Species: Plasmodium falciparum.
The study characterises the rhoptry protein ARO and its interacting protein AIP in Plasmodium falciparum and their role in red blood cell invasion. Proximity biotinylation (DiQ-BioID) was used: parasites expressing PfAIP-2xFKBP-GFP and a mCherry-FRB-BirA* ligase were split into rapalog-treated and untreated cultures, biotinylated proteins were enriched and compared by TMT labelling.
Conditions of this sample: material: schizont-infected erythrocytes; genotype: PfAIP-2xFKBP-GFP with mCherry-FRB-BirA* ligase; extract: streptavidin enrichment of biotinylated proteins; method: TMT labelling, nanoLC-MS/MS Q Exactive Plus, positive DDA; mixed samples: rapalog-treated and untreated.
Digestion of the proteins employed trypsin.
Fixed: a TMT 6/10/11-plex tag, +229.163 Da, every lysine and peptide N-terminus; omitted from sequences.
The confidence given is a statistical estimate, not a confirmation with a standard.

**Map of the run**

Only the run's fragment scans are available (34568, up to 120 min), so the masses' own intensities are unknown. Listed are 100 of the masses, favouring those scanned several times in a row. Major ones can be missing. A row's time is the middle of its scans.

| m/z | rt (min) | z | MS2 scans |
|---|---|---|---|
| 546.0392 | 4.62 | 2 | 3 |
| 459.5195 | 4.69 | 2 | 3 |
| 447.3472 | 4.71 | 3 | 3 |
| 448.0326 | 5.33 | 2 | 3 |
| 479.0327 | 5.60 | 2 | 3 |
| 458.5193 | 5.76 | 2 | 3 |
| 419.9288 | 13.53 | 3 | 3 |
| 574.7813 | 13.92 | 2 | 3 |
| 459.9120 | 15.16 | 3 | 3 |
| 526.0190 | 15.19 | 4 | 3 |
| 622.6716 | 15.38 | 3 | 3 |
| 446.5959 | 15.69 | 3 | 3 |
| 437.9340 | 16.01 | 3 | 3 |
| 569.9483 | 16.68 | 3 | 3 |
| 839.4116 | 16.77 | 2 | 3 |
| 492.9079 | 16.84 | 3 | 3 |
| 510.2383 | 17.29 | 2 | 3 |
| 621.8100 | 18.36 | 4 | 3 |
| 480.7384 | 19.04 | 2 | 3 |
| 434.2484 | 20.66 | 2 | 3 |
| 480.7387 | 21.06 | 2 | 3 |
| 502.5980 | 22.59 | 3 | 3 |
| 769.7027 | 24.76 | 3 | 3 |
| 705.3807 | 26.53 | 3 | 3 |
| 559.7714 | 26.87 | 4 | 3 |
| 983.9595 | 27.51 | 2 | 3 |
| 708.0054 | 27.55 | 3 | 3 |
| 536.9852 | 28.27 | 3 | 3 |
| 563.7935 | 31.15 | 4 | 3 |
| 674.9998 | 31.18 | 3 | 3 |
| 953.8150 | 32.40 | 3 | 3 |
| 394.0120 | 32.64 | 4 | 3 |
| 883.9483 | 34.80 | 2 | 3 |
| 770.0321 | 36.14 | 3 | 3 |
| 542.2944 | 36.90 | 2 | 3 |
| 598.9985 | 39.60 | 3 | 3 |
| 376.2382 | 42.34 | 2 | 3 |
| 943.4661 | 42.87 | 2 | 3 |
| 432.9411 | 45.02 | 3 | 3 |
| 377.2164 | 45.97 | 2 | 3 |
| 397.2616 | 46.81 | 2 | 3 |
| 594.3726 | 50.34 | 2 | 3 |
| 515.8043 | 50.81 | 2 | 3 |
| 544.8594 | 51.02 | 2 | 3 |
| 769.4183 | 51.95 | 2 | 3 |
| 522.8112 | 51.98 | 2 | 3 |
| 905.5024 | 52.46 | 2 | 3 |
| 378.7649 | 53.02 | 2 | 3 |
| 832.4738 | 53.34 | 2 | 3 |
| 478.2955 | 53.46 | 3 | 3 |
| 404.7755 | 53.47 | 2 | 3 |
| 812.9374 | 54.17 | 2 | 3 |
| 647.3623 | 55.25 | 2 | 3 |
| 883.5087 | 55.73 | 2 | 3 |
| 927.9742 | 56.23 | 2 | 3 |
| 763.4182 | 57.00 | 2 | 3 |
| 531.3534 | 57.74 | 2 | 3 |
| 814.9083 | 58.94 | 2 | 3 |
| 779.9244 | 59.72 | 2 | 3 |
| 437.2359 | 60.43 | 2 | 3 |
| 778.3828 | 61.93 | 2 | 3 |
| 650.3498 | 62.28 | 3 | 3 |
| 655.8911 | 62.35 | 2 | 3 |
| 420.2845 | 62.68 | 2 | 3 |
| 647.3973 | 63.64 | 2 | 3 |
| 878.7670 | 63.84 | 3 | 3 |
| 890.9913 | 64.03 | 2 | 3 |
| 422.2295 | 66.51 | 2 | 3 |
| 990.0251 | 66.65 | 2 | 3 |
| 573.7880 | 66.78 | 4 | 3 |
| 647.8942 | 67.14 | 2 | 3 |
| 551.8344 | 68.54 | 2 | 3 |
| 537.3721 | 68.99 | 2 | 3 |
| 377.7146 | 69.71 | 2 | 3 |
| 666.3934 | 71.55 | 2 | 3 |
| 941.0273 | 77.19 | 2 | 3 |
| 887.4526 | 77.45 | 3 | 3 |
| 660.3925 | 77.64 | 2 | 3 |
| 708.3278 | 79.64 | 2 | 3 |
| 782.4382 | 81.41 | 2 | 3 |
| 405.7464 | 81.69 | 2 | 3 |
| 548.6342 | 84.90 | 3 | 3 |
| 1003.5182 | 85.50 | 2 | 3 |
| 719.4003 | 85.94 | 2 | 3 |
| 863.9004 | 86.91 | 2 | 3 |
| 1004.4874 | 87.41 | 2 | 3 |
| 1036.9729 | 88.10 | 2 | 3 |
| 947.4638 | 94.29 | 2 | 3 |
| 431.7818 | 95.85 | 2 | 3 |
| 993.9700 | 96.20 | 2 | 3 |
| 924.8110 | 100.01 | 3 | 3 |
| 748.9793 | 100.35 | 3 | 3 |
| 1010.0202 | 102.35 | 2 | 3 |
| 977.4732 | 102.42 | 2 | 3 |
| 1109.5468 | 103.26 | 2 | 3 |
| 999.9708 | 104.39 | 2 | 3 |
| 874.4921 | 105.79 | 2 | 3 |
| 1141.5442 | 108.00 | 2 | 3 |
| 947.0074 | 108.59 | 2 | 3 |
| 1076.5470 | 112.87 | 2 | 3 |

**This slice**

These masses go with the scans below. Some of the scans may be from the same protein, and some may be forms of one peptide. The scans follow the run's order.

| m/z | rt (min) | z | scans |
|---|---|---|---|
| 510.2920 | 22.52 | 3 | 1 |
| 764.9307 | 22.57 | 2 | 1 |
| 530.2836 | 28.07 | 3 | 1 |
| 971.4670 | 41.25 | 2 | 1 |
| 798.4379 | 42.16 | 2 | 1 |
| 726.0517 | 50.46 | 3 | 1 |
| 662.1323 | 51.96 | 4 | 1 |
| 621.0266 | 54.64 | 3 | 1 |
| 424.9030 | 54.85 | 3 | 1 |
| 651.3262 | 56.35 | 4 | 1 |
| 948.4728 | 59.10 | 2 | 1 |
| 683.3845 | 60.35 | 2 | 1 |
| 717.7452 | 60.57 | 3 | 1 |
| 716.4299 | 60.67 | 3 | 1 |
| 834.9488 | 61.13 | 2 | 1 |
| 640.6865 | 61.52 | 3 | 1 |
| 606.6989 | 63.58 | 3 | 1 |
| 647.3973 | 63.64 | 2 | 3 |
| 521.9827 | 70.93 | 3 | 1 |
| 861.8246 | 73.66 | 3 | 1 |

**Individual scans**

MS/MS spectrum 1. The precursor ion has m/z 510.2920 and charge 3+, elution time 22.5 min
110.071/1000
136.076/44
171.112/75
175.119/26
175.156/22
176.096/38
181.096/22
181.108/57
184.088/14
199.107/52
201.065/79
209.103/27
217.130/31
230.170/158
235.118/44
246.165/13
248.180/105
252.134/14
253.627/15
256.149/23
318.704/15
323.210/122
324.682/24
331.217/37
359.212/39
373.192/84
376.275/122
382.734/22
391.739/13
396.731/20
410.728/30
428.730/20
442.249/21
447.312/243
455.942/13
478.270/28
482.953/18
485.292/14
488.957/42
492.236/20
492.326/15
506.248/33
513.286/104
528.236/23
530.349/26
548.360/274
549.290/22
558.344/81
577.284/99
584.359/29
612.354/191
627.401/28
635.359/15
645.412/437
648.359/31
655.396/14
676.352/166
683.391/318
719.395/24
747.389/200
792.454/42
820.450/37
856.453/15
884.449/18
Putative peptide: EM[+15.9949]AVAHPTAK
Certainty: 99%
Assigned peaks: 110.071: H immonium; 171.112: internal AV; 181.096: internal PT-H2O; 181.108: internal AH-CO; 199.107: internal PT; 209.103: internal AH; 230.170: tag ion; 235.118: internal HP; 323.210: y4++; 331.217: a1; 359.212: b1; 376.275: y1; 382.734: y5-H2O++; 391.739: y5++; 442.249: b2-CH4SO; 447.312: y2; 488.957: parent-CH4SO+++; 506.248: b2; 513.286: b3-CH4SO; 530.349: y3-H2O; 548.360: y3; 549.290: a3; 577.284: b3; 612.354: b4-CH4SO; 627.401: y4-H2O; 645.412: y4; 648.359: a4; 676.352: b4; 683.391: b5-CH4SO; 719.395: a5; 747.389: b5; 820.450: b6-CH4SO; 856.453: a6; 884.449: b6

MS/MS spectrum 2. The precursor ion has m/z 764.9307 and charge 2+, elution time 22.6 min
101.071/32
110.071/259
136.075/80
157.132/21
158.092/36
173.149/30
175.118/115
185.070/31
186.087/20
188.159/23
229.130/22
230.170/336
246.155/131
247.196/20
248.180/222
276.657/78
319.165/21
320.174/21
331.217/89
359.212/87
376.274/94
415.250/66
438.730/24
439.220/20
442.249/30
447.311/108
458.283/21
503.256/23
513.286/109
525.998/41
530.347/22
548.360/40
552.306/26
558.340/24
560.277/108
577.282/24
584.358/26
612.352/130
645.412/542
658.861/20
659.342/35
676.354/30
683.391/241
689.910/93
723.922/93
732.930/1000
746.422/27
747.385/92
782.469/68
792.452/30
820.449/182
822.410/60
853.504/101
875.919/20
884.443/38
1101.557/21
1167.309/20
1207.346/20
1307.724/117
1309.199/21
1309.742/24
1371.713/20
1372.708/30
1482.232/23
The same neutral mass as scan 1, in a different charge state and at about the same time. Shared peaks include scan 1's b3, b4, b5, b6, y1, y2, y3 and y4.
Putative peptide: EM[+15.9949]AVAHPTAK
Certainty: 99%
Assigned peaks: 110.071: H immonium; 230.170: tag ion; 331.217: a1; 359.212: b1; 376.274: y1; 442.249: b2-CH4SO; 447.311: y2; 513.286: b3-CH4SO; 530.347: y3-H2O; 548.360: y3; 577.282: b3; 612.352: b4-CH4SO; 645.412: y4; 676.354: b4; 683.391: b5-CH4SO; 732.930: parent-CH4SO++; 747.385: b5; 782.469: y5; 820.449: b6-CH4SO; 853.504: y6; 884.443: b6

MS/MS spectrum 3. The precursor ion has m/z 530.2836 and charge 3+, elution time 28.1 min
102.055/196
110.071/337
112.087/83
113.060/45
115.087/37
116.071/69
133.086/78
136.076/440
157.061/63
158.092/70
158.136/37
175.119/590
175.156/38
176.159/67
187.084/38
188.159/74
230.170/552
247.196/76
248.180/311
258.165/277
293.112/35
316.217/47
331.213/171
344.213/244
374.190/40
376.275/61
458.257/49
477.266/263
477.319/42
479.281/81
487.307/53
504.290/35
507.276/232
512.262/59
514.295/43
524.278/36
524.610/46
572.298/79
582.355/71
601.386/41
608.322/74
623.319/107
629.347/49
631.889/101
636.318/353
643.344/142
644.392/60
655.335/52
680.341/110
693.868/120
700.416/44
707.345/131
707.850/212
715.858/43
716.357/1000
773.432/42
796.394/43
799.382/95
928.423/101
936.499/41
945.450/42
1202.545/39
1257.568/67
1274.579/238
Putative peptide: NYEYEKER
Certainty: 95%
Assigned peaks: 102.055: E immonium; 112.087: R-NH3 immonium; 136.076: Y immonium; 158.092: y1-NH3; 175.119: y1; 230.170: tag ion; 316.217: a1; 331.213: y3++; 344.213: b1; 477.266: y5++; 479.281: a2; 507.276: b2; 524.278: parent-H2O+++; 524.610: parent-NH3+++; 608.322: a3; 623.319: y7++; 636.318: b3; 643.344: b6++; 644.392: y3-NH3; 773.432: y4-NH3; 799.382: b4; 928.423: b5; 936.499: y5-NH3

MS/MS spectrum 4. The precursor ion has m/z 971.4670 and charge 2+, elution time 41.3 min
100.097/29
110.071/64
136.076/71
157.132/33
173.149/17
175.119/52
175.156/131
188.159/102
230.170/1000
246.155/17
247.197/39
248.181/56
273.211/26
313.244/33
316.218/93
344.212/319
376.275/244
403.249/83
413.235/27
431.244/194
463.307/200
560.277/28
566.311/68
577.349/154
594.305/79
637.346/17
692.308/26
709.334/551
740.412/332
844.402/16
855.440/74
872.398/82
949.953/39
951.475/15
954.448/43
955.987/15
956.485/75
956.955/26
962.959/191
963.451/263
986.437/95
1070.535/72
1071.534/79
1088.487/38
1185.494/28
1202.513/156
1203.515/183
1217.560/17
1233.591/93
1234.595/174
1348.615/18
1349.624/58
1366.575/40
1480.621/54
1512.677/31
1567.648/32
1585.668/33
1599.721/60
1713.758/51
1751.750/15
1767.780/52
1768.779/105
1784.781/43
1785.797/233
Putative peptide: NSYDYNTDYNSK
Certainty: 99%
Assigned peaks: 136.076: Y immonium; 230.170: tag ion; 316.218: a1; 344.212: b1; 376.275: y1; 403.249: a2; 413.235: b2-H2O; 431.244: b2; 463.307: y2; 566.311: a3; 577.349: y3; 594.305: b3; 692.308: b4-NH3; 709.334: b4; 740.412: y4; 844.402: a5; 855.440: y5; 872.398: b5; 956.485: y6; 986.437: b6; 1070.535: y7; 1071.534: y7 iso1; 1185.494: b8-NH3; 1202.513: b8; 1203.515: b8 iso1; 1233.591: y8; 1348.615: y9

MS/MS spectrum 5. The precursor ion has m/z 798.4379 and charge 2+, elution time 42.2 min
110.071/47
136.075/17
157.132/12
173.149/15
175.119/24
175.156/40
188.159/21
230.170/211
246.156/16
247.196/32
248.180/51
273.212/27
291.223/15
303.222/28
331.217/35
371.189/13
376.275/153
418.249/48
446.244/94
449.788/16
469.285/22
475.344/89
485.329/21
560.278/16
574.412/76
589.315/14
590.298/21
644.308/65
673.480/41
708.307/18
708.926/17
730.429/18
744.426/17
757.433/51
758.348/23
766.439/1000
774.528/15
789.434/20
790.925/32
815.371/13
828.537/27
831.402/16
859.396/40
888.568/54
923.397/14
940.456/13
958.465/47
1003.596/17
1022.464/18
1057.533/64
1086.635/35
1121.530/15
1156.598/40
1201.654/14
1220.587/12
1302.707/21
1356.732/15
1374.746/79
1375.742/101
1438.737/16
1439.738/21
Putative peptide: TDM[+15.9949]DNTVVVK
Certainty: 99%
Assigned peaks: 230.170: tag ion; 303.222: a1; 331.217: b1; 376.275: y1; 418.249: a2; 446.244: b2; 475.344: y2; 574.412: y3; 644.308: b4-CH4SO; 673.480: y4; 708.307: b4; 758.348: b5-CH4SO; 766.439: parent-CH4SO++; 774.528: y5; 789.434: parent-H2O++; 859.396: b6-CH4SO; 888.568: y6; 923.397: b6; 958.465: b7-CH4SO; 1003.596: y7; 1022.464: b7; 1057.533: b8-CH4SO; 1086.635: y8-CH4SO; 1121.530: b8; 1156.598: b9-CH4SO; 1201.654: y9-CH4SO

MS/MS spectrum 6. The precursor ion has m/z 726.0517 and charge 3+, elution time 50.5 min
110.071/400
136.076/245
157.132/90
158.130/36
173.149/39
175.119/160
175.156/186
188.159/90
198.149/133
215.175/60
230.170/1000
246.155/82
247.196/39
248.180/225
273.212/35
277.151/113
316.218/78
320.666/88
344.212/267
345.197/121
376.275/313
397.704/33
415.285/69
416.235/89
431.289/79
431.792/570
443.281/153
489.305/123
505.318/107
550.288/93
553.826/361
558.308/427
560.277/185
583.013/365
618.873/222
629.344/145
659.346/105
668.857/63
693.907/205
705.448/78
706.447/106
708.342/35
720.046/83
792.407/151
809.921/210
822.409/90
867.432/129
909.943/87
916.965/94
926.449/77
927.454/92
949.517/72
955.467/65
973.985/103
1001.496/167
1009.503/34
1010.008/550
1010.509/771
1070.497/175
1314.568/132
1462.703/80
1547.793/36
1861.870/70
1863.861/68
Putative peptide: NVDAYYDEDKEK
Certainty: 99%
Assigned peaks: 136.076: Y immonium; 230.170: tag ion; 316.218: a1; 344.212: b1; 376.275: y1; 415.285: a2; 431.792: y3++; 443.281: b2; 489.305: y4++; 505.318: y2; 553.826: y5++; 558.308: b3; 629.344: b4; 720.046: parent-H2O+++; 792.407: b5; 809.921: y9++; 867.432: y10++; 916.965: y11++; 955.467: b6; 1070.497: b7; 1314.568: b9; 1547.793: y8

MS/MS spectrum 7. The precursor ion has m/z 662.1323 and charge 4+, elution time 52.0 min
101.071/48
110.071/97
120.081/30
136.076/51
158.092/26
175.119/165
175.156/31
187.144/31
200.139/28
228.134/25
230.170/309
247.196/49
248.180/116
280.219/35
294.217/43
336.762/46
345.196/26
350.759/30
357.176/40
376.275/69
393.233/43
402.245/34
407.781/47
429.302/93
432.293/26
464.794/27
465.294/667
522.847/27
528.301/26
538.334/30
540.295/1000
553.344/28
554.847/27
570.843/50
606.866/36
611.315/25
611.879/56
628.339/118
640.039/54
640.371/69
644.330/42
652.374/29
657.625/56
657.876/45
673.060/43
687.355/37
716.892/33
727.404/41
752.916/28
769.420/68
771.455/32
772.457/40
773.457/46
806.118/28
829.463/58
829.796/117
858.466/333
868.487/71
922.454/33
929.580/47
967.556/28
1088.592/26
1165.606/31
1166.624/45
Putative peptide: KINDPNYEQKVPEQVR at M+1
Certainty: 90%
Assigned peaks: 101.071: Q immonium; 136.076: Y immonium; 158.092: y1-NH3; 175.119: y1; 200.139: internal IN-CO; 228.134: internal IN; 230.170: tag ion; 294.217: b1++; 350.759: b2++; 357.176: internal EQV; 402.245: y3; 407.781: b3++; 465.294: b4++; 540.295: y11+++; 570.843: b6++; 606.866: y8++; 611.315: y5-NH3; 628.339: y5; 640.039: b10+++; 640.371: b10+++ iso1; 652.374: b7++; 657.625: parent-NH3++++; 657.876: parent-NH3++++ iso1; 673.060: b11+++; 716.892: b8++; 727.404: y6; 752.916: y10++; 858.466: y12++; 929.580: b4

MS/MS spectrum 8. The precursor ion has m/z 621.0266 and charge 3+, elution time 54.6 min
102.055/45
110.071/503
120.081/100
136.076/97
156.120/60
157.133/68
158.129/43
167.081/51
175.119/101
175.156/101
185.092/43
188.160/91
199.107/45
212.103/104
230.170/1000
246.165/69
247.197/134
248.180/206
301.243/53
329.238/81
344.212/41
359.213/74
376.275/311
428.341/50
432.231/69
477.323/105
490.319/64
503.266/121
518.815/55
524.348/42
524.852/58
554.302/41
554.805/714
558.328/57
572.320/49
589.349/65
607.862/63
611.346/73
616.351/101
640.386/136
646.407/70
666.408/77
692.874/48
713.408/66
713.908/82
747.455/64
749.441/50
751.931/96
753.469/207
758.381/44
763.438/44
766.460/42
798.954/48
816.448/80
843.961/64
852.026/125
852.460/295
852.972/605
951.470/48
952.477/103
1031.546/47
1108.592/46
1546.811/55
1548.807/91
Putative peptide: ENKYDIYTK
Certainty: 99%
Assigned peaks: 102.055: E immonium; 136.076: Y immonium; 230.170: tag ion; 359.213: b1; 376.275: y1; 477.323: y2; 554.805: b5++; 611.346: b6++; 640.386: y3; 692.874: b7++; 749.441: internal KYDI; 751.931: y8++; 753.469: y4; 1108.592: b5

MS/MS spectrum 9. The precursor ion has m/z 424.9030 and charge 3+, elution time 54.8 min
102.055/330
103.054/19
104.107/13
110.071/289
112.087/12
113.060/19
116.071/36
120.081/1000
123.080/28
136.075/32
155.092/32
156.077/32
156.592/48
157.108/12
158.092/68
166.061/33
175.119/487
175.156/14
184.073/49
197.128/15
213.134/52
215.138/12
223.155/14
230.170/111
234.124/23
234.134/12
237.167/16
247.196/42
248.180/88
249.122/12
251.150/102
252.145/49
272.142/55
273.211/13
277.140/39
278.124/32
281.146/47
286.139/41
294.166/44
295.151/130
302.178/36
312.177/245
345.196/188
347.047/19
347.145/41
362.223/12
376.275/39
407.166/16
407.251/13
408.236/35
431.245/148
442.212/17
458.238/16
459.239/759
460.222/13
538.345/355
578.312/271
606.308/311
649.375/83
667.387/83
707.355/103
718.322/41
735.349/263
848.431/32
Putative peptide: DNFEILHR
Certainty: 99%
Assigned peaks: 102.055: E immonium; 110.071: H immonium; 112.087: R-NH3 immonium; 120.081: F immonium; 156.592: y2++; 157.108: y1-H2O; 158.092: y1-NH3; 175.119: y1; 213.134: y3++; 223.155: internal LH-CO; 230.170: tag ion; 251.150: internal LH; 294.166: y2-H2O; 295.151: y2-NH3; 312.177: y2; 345.196: b1; 407.251: y3-H2O; 408.236: y3-NH3; 431.245: a2; 442.212: b2-NH3; 459.239: b2; 538.345: y4; 578.312: a3; 606.308: b3; 649.375: y5-H2O; 667.387: y5; 707.355: a4; 718.322: b4-NH3; 735.349: b4; 848.431: b5

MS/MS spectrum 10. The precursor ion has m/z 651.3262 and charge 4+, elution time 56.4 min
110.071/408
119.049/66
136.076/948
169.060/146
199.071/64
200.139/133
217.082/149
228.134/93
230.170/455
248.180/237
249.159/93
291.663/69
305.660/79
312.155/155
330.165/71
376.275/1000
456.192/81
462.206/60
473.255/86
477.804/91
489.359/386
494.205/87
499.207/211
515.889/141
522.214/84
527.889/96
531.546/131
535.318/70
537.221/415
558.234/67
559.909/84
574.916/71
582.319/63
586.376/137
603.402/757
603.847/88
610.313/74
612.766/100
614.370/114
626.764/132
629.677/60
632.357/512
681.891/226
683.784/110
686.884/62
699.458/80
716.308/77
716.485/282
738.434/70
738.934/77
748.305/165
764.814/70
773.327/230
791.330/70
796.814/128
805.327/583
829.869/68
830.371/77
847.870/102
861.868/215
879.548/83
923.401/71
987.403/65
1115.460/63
Putative peptide: ENHM[+15.9949]DDQHNENIYINIK at M+1
Certainty: 99%
Assigned peaks: 110.071: H immonium; 136.076: Y immonium; 200.139: internal NI-CO; 228.134: internal NI; 230.170: tag ion; 305.660: b3++; 376.275: y1; 456.192: b9+++; 473.255: b2; 489.359: y2; 494.205: b6++; 499.207: b10+++; 537.221: b11+++; 558.234: b7++; 574.916: b12+++; 582.319: a3; 586.376: y3-NH3; 603.402: y3; 610.313: b3; 626.764: b8++; 683.784: b9++; 699.458: y4-NH3; 716.485: y4; 748.305: b10++; 796.814: b11-NH3++; 805.327: b11++; 861.868: b12++; 879.548: y5; 923.401: b6-CH4SO; 987.403: b6; 1115.460: b7

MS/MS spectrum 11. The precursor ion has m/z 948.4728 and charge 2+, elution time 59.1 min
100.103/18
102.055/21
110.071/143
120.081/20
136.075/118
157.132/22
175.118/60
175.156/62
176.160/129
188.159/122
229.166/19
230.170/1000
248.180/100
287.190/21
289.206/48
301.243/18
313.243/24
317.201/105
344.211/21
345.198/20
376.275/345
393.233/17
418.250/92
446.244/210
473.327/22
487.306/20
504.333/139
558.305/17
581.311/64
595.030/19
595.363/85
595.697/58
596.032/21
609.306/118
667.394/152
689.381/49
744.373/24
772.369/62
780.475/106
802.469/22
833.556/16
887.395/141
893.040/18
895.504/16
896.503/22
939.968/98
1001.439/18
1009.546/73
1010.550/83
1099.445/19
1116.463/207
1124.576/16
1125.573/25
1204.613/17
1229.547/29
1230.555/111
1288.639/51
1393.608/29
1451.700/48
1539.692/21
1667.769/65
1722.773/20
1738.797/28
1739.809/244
Putative peptide: SEYYDNDIYQK
Certainty: 99%
Assigned peaks: 102.055: E immonium; 136.075: Y immonium; 230.170: tag ion; 289.206: a1; 317.201: b1; 376.275: y1; 418.250: a2; 446.244: b2; 487.306: y2-NH3; 504.333: y2; 581.311: a3; 609.306: b3; 667.394: y3; 744.373: a4; 772.369: b4; 780.475: y4; 887.395: b5; 895.504: y5; 1001.439: b6; 1009.546: y6; 1010.550: y6 iso1; 1099.445: b7-NH3; 1116.463: b7; 1124.576: y7; 1229.547: b8

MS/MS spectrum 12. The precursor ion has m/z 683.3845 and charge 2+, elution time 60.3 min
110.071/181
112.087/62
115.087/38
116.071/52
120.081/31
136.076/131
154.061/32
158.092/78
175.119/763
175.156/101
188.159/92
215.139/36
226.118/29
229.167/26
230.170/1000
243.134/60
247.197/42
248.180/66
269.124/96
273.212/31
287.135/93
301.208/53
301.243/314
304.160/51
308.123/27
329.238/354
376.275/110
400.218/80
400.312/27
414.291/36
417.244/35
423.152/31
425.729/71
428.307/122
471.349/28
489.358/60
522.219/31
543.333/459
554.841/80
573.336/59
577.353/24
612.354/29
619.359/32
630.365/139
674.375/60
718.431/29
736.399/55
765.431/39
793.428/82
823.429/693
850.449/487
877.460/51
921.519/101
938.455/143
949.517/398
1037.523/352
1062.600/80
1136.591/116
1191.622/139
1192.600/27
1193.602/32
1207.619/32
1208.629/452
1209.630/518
Putative peptide: VVDSYGVIER
Certainty: 99%
Assigned peaks: 112.087: R-NH3 immonium; 136.076: Y immonium; 158.092: y1-NH3; 175.119: y1; 215.139: internal IE-CO; 230.170: tag ion; 243.134: internal IE; 287.135: y2-NH3; 301.243: a1; 304.160: y2; 308.123: internal SYG; 329.238: b1; 400.218: y3-NH3; 400.312: a2; 417.244: y3; 423.152: internal DSYG; 428.307: b2; 543.333: b3; 573.336: y5; 612.354: b4-H2O; 630.365: b4; 674.375: parent-H2O++; 736.399: y6; 765.431: a5; 793.428: b5; 823.429: y7; 850.449: b6; 921.519: a7; 938.455: y8; 949.517: b7; 1037.523: y9; 1062.600: b8

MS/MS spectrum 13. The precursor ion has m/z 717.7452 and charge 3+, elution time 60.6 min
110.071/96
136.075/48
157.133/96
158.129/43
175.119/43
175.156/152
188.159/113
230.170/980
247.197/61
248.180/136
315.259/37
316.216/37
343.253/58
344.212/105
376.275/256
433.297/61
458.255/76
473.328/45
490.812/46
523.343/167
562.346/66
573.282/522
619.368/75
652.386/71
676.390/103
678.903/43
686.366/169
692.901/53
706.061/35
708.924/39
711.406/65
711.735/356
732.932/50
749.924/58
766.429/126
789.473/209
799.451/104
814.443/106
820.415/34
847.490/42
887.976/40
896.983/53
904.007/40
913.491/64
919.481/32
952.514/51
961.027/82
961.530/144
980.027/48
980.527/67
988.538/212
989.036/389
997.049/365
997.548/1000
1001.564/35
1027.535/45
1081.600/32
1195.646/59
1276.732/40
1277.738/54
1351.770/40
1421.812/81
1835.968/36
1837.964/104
Putative peptide: NNDLINNKNEFK at M+1
Certainty: 99%
Assigned peaks: 230.170: tag ion; 316.216: a1; 344.212: b1; 376.275: y1; 458.255: b2; 523.343: y2; 562.346: y5++; 573.282: b3; 619.368: y6++; 652.386: y3; 676.390: y7++; 686.366: b4; 692.901: b8++; 711.406: parent-H2O+++; 711.735: parent-NH3+++; 732.932: y8++; 749.924: b9++; 766.429: y4; 789.473: y9++; 799.451: b5; 814.443: b10++; 887.976: b11++; 904.007: y11++; 913.491: b6; 1027.535: b7; 1351.770: y7

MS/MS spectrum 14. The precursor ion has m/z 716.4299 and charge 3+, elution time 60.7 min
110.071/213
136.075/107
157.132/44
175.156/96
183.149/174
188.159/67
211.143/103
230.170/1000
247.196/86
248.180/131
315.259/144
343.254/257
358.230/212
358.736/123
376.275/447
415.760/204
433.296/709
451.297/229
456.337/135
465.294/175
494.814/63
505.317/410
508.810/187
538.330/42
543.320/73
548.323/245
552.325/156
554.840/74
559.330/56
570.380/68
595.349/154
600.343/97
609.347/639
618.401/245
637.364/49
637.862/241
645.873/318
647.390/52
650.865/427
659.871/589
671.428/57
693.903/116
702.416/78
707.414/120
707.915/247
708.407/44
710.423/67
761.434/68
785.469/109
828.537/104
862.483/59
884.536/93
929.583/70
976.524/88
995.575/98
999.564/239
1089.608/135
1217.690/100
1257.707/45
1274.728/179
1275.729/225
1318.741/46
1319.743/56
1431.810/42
Putative peptide: KENVSSNTLPLEK at M+1
Certainty: 99%
Assigned peaks: 183.149: internal LP-CO; 211.143: internal LP; 230.170: tag ion; 358.230: y4++; 358.736: b2++; 376.275: y1; 415.760: b3++; 465.294: b4++; 505.317: y2; 508.810: b5++; 543.320: b6-H2O++; 552.325: b6++; 600.343: b7-H2O++; 609.347: b7++; 618.401: y3; 650.865: b8-H2O++; 659.871: b8++; 707.414: b9-H2O++; 707.915: b9-H2O++ iso1; 710.423: parent-NH3+++; 828.537: y5; 929.583: b4; 1217.690: b7; 1318.741: b8; 1319.743: b8 iso1; 1431.810: b9

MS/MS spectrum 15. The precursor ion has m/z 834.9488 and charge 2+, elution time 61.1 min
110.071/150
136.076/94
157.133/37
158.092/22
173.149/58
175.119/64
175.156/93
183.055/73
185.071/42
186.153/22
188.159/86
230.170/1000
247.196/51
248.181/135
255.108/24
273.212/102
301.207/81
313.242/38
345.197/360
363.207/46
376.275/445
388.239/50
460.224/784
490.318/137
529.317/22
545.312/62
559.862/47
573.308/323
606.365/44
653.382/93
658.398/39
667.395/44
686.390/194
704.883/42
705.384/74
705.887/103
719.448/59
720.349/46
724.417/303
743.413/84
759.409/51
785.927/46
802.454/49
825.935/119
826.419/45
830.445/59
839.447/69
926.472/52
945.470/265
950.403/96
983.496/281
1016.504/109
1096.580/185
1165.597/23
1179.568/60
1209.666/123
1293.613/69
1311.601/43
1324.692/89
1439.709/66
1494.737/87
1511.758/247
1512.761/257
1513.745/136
Putative peptide: DDIIGSDAYNK
Certainty: 99%
Assigned peaks: 136.076: Y immonium; 230.170: tag ion; 345.197: b1; 376.275: y1; 460.224: b2; 490.318: y2; 545.312: a3; 573.308: b3; 653.382: y3; 658.398: a4; 686.390: b4; 724.417: y4; 743.413: b5; 802.454: a6; 825.935: parent-H2O++; 830.445: b6; 839.447: y5; 926.472: y6; 945.470: b7; 983.496: y7; 1016.504: b8; 1096.580: y8; 1179.568: b9; 1209.666: y9; 1293.613: b10; 1324.692: y10

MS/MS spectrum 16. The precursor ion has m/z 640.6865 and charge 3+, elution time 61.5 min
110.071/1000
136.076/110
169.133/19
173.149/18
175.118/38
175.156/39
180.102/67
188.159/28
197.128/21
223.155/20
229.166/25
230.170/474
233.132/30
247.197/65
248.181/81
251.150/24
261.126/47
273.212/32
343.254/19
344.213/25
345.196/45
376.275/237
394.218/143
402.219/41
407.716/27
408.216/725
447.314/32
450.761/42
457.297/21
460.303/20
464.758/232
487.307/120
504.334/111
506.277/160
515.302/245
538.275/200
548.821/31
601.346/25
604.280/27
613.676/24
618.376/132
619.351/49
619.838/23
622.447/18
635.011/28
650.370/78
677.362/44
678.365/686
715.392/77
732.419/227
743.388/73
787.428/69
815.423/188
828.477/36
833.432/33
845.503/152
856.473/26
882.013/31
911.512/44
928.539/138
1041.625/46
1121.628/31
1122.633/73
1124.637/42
Putative peptide: N[+0.9840]GIYHLM[+15.9949]INNQK
Certainty: 98%
Assigned peaks: 110.071: H immonium; 136.076: Y immonium; 223.155: internal HL-CO; 230.170: tag ion; 233.132: internal LM[+15.9949]-CO; 251.150: internal HL; 261.126: internal LM[+15.9949]; 345.196: b1; 376.275: y1; 402.219: b2; 408.216: b5++; 464.758: b6++; 487.307: a3; 504.334: y2; 515.302: b3; 538.275: b7++; 601.346: y3-NH3; 618.376: y3; 619.351: parent-CH4SO+++; 635.011: parent-NH3+++; 650.370: a4; 678.365: b4; 715.392: y4-NH3; 732.419: y4; 787.428: a5; 815.423: b5; 828.477: y5-NH3; 845.503: y5; 928.539: y6-CH4SO; 1041.625: y7-CH4SO

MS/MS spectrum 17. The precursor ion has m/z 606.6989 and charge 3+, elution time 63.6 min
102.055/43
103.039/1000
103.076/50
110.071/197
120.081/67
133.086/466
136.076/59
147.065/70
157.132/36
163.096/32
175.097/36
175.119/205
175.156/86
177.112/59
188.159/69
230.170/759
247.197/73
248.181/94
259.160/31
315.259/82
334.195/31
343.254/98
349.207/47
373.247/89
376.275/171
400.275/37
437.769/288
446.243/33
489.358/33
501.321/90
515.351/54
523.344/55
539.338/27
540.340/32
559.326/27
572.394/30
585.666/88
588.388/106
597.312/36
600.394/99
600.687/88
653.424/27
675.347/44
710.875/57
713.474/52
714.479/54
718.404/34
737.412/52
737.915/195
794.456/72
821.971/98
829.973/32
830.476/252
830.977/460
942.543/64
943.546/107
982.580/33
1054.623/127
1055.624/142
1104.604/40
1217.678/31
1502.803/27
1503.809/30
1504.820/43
Putative peptide: IGTVLNDENVKR at M+2
Certainty: 99%
Assigned peaks: 102.055: E immonium; 175.119: y1; 230.170: tag ion; 315.259: a1; 343.254: b1; 373.247: y4++; 400.275: b2; 437.769: y5++; 501.321: b3; 515.351: y2-NH3; 572.394: a4; 600.394: b4; 713.474: b5; 714.479: b5 iso1; 737.412: y11++; 737.915: y11++ iso1; 942.543: b7; 943.546: b7 iso1

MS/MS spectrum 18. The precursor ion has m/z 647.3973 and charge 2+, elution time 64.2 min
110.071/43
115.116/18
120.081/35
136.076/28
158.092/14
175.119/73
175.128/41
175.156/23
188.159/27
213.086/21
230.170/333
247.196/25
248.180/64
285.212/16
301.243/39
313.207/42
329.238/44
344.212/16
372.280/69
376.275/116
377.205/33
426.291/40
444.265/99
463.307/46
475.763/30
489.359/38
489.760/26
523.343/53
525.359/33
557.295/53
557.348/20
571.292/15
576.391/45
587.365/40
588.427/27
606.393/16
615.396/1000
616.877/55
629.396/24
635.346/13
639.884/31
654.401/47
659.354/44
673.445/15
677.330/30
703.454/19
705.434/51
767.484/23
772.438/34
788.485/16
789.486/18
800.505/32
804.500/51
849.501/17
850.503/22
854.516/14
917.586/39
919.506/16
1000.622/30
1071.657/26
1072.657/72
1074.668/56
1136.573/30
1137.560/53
Putative peptide: M[+15.9949]IVELSK
Certainty: 90%
Assigned peaks: 230.170: tag ion; 344.212: y4-H2O++; 376.275: y1; 377.205: b1; 426.291: b2-CH4SO; 463.307: y2; 525.359: b3-CH4SO; 576.391: y3; 615.396: parent-CH4SO++; 654.401: b4-CH4SO; 705.434: y4; 767.484: b5-CH4SO; 804.500: y5; 854.516: b6-CH4SO; 917.586: y6

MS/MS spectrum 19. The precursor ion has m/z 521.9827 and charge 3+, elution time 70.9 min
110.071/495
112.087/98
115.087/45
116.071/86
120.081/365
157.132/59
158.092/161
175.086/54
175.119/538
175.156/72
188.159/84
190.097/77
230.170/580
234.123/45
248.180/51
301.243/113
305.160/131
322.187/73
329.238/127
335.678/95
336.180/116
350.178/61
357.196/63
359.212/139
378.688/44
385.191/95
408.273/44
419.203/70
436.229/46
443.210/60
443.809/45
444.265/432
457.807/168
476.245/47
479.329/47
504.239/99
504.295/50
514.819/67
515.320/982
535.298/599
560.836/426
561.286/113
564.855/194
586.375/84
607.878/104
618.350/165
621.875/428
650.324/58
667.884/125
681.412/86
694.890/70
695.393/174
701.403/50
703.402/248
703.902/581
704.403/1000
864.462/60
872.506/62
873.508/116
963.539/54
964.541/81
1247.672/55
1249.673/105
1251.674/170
Putative peptide: VDIKDVNFR
Certainty: 99%
Assigned peaks: 112.087: R-NH3 immonium; 120.081: F immonium; 158.092: y1-NH3; 175.119: y1; 230.170: tag ion; 301.243: a1; 305.160: y2-NH3; 322.187: y2; 329.238: b1; 419.203: y3-NH3; 436.229: y3; 444.265: b2; 457.807: b4++; 504.295: y6++; 515.320: b5++; 535.298: y4; 560.836: y7++; 564.855: b6++; 586.375: internal DIK; 618.350: y8++; 621.875: b7++; 650.324: y5; 701.403: internal DIKD

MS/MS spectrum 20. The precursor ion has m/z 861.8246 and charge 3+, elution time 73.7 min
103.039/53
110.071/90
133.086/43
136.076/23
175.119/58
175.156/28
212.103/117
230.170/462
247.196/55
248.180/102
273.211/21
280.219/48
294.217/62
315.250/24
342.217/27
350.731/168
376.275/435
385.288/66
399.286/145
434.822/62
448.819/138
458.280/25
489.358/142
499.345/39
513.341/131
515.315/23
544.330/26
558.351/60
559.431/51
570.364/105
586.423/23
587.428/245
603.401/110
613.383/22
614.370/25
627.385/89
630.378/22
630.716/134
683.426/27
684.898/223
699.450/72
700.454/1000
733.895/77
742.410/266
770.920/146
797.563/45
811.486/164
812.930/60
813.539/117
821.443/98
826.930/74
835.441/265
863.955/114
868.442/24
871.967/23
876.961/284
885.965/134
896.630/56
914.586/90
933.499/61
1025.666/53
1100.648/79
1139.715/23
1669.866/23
Putative peptide: KPLVENNDDGETLPNIK
Certainty: 99%
Assigned peaks: 212.103: internal PN; 230.170: tag ion; 294.217: b1++; 342.217: y4-NH3++; 350.731: y4++; 376.275: y1; 399.286: b3++; 448.819: b4++; 489.358: y2; 513.341: b5++; 559.431: a1; 570.364: b6++; 587.428: b1; 603.401: y3; 627.385: b7++; 683.426: y4-NH3; 684.898: b8++; 700.454: y4; 733.895: b9-NH3++; 742.410: b9++; 770.920: b10++; 797.563: b3; 813.539: y5; 826.930: b11-NH3++; 835.441: b11++; 876.961: b12-H2O++; 885.965: b12++; 896.630: b4; 914.586: y6; 933.499: b13-H2O++; 1025.666: b5; 1100.648: y8; 1139.715: b6; 1669.866: b11

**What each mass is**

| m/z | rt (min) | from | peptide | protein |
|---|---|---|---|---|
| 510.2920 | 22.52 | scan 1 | EM[+15.9949]AVAHPTAK | T-complex protein 1 subunit delta (C0H5I7) |
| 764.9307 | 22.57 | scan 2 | EM[+15.9949]AVAHPTAK | T-complex protein 1 subunit delta (C0H5I7) |
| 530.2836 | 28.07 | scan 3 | NYEYEKER | Sad1/UNC domain-containing protein, putative (Q8IL76) |
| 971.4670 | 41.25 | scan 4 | NSYDYNTDYNSK | AP2 domain transcription factor, putative (Q8IIS4) |
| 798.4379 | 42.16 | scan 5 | TDM[+15.9949]DNTVVVK | T-complex protein 1 subunit delta (C0H5I7) |
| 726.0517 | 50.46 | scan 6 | NVDAYYDEDKEK | Copper-transporting ATPase (Q8I3A0) |
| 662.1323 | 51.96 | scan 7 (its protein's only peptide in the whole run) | KINDPNYEQKVPEQVR at M+1 | valine--tRNA ligase (Q8IKL5) (rests on one peptide) |
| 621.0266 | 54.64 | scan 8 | ENKYDIYTK | myb2 |
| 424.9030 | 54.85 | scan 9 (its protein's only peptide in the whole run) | DNFEILHR | histone acetyltransferase (C0H4A7) (rests on one peptide) |
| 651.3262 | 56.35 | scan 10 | ENHM[+15.9949]DDQHNENIYINIK at M+1 | Sad1/UNC domain-containing protein, putative (Q8IL76) |
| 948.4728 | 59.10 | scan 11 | SEYYDNDIYQK | Sad1/UNC domain-containing protein, putative (Q8IL76) |
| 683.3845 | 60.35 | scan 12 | VVDSYGVIER | Copper-transporting ATPase (Q8I3A0) |
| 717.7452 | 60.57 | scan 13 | NNDLINNKNEFK at M+1 | Uncharacterized protein (Q8I4U7) |
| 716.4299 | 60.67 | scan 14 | KENVSSNTLPLEK at M+1 | Copper-transporting ATPase (Q8I3A0) |
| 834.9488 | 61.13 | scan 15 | DDIIGSDAYNK | AP2 domain transcription factor, putative (Q8IIS4) |
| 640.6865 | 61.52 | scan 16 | N[+0.9840]GIYHLM[+15.9949]INNQK | PF3D7_0523000 |
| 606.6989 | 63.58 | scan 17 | IGTVLNDENVKR at M+2 | AP2 domain transcription factor, putative (Q8IAM1) |
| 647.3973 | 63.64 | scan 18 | M[+15.9949]IVELSK | T-complex protein 1 subunit delta (C0H5I7) |
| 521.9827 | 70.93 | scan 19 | VDIKDVNFR | PF3D7_0523000 |
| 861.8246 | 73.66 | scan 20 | KPLVENNDDGETLPNIK | PF3D7_0523000 |

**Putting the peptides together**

- Scans 1, 2, 5 and 18: 3 peptides of T-complex protein 1 subunit delta (PF3D7_1357800, C0H5I7). These scans cover residues 69-85 and 250-259 of its 529 residues.
- Scans 3, 10 and 11: 3 peptides of Sad1/UNC domain-containing protein, putative (PF3D7_1439300, Q8IL76). These scans cover residues 458-474, 565-575 and 809-816 of its 1803 residues.
- Scans 4 and 15: 2 peptides of AP2 domain transcription factor, putative (PF3D7_1107800, Q8IIS4). These scans cover residues 291-301 and 1346-1357 of its 1828 residues.
- Scans 6, 12 and 14: 3 peptides of Copper-transporting ATPase (PF3D7_0904900, Q8I3A0). These scans cover residues 45-54, 544-555 and 2423-2435 of its 2568 residues.
- Scans 16, 19 and 20: 3 peptides of Multidrug resistance protein 1 (PF3D7_0523000, Q7K6A5). These scans cover residues 360-376, 684-695 and 1126-1134 of its 1419 residues.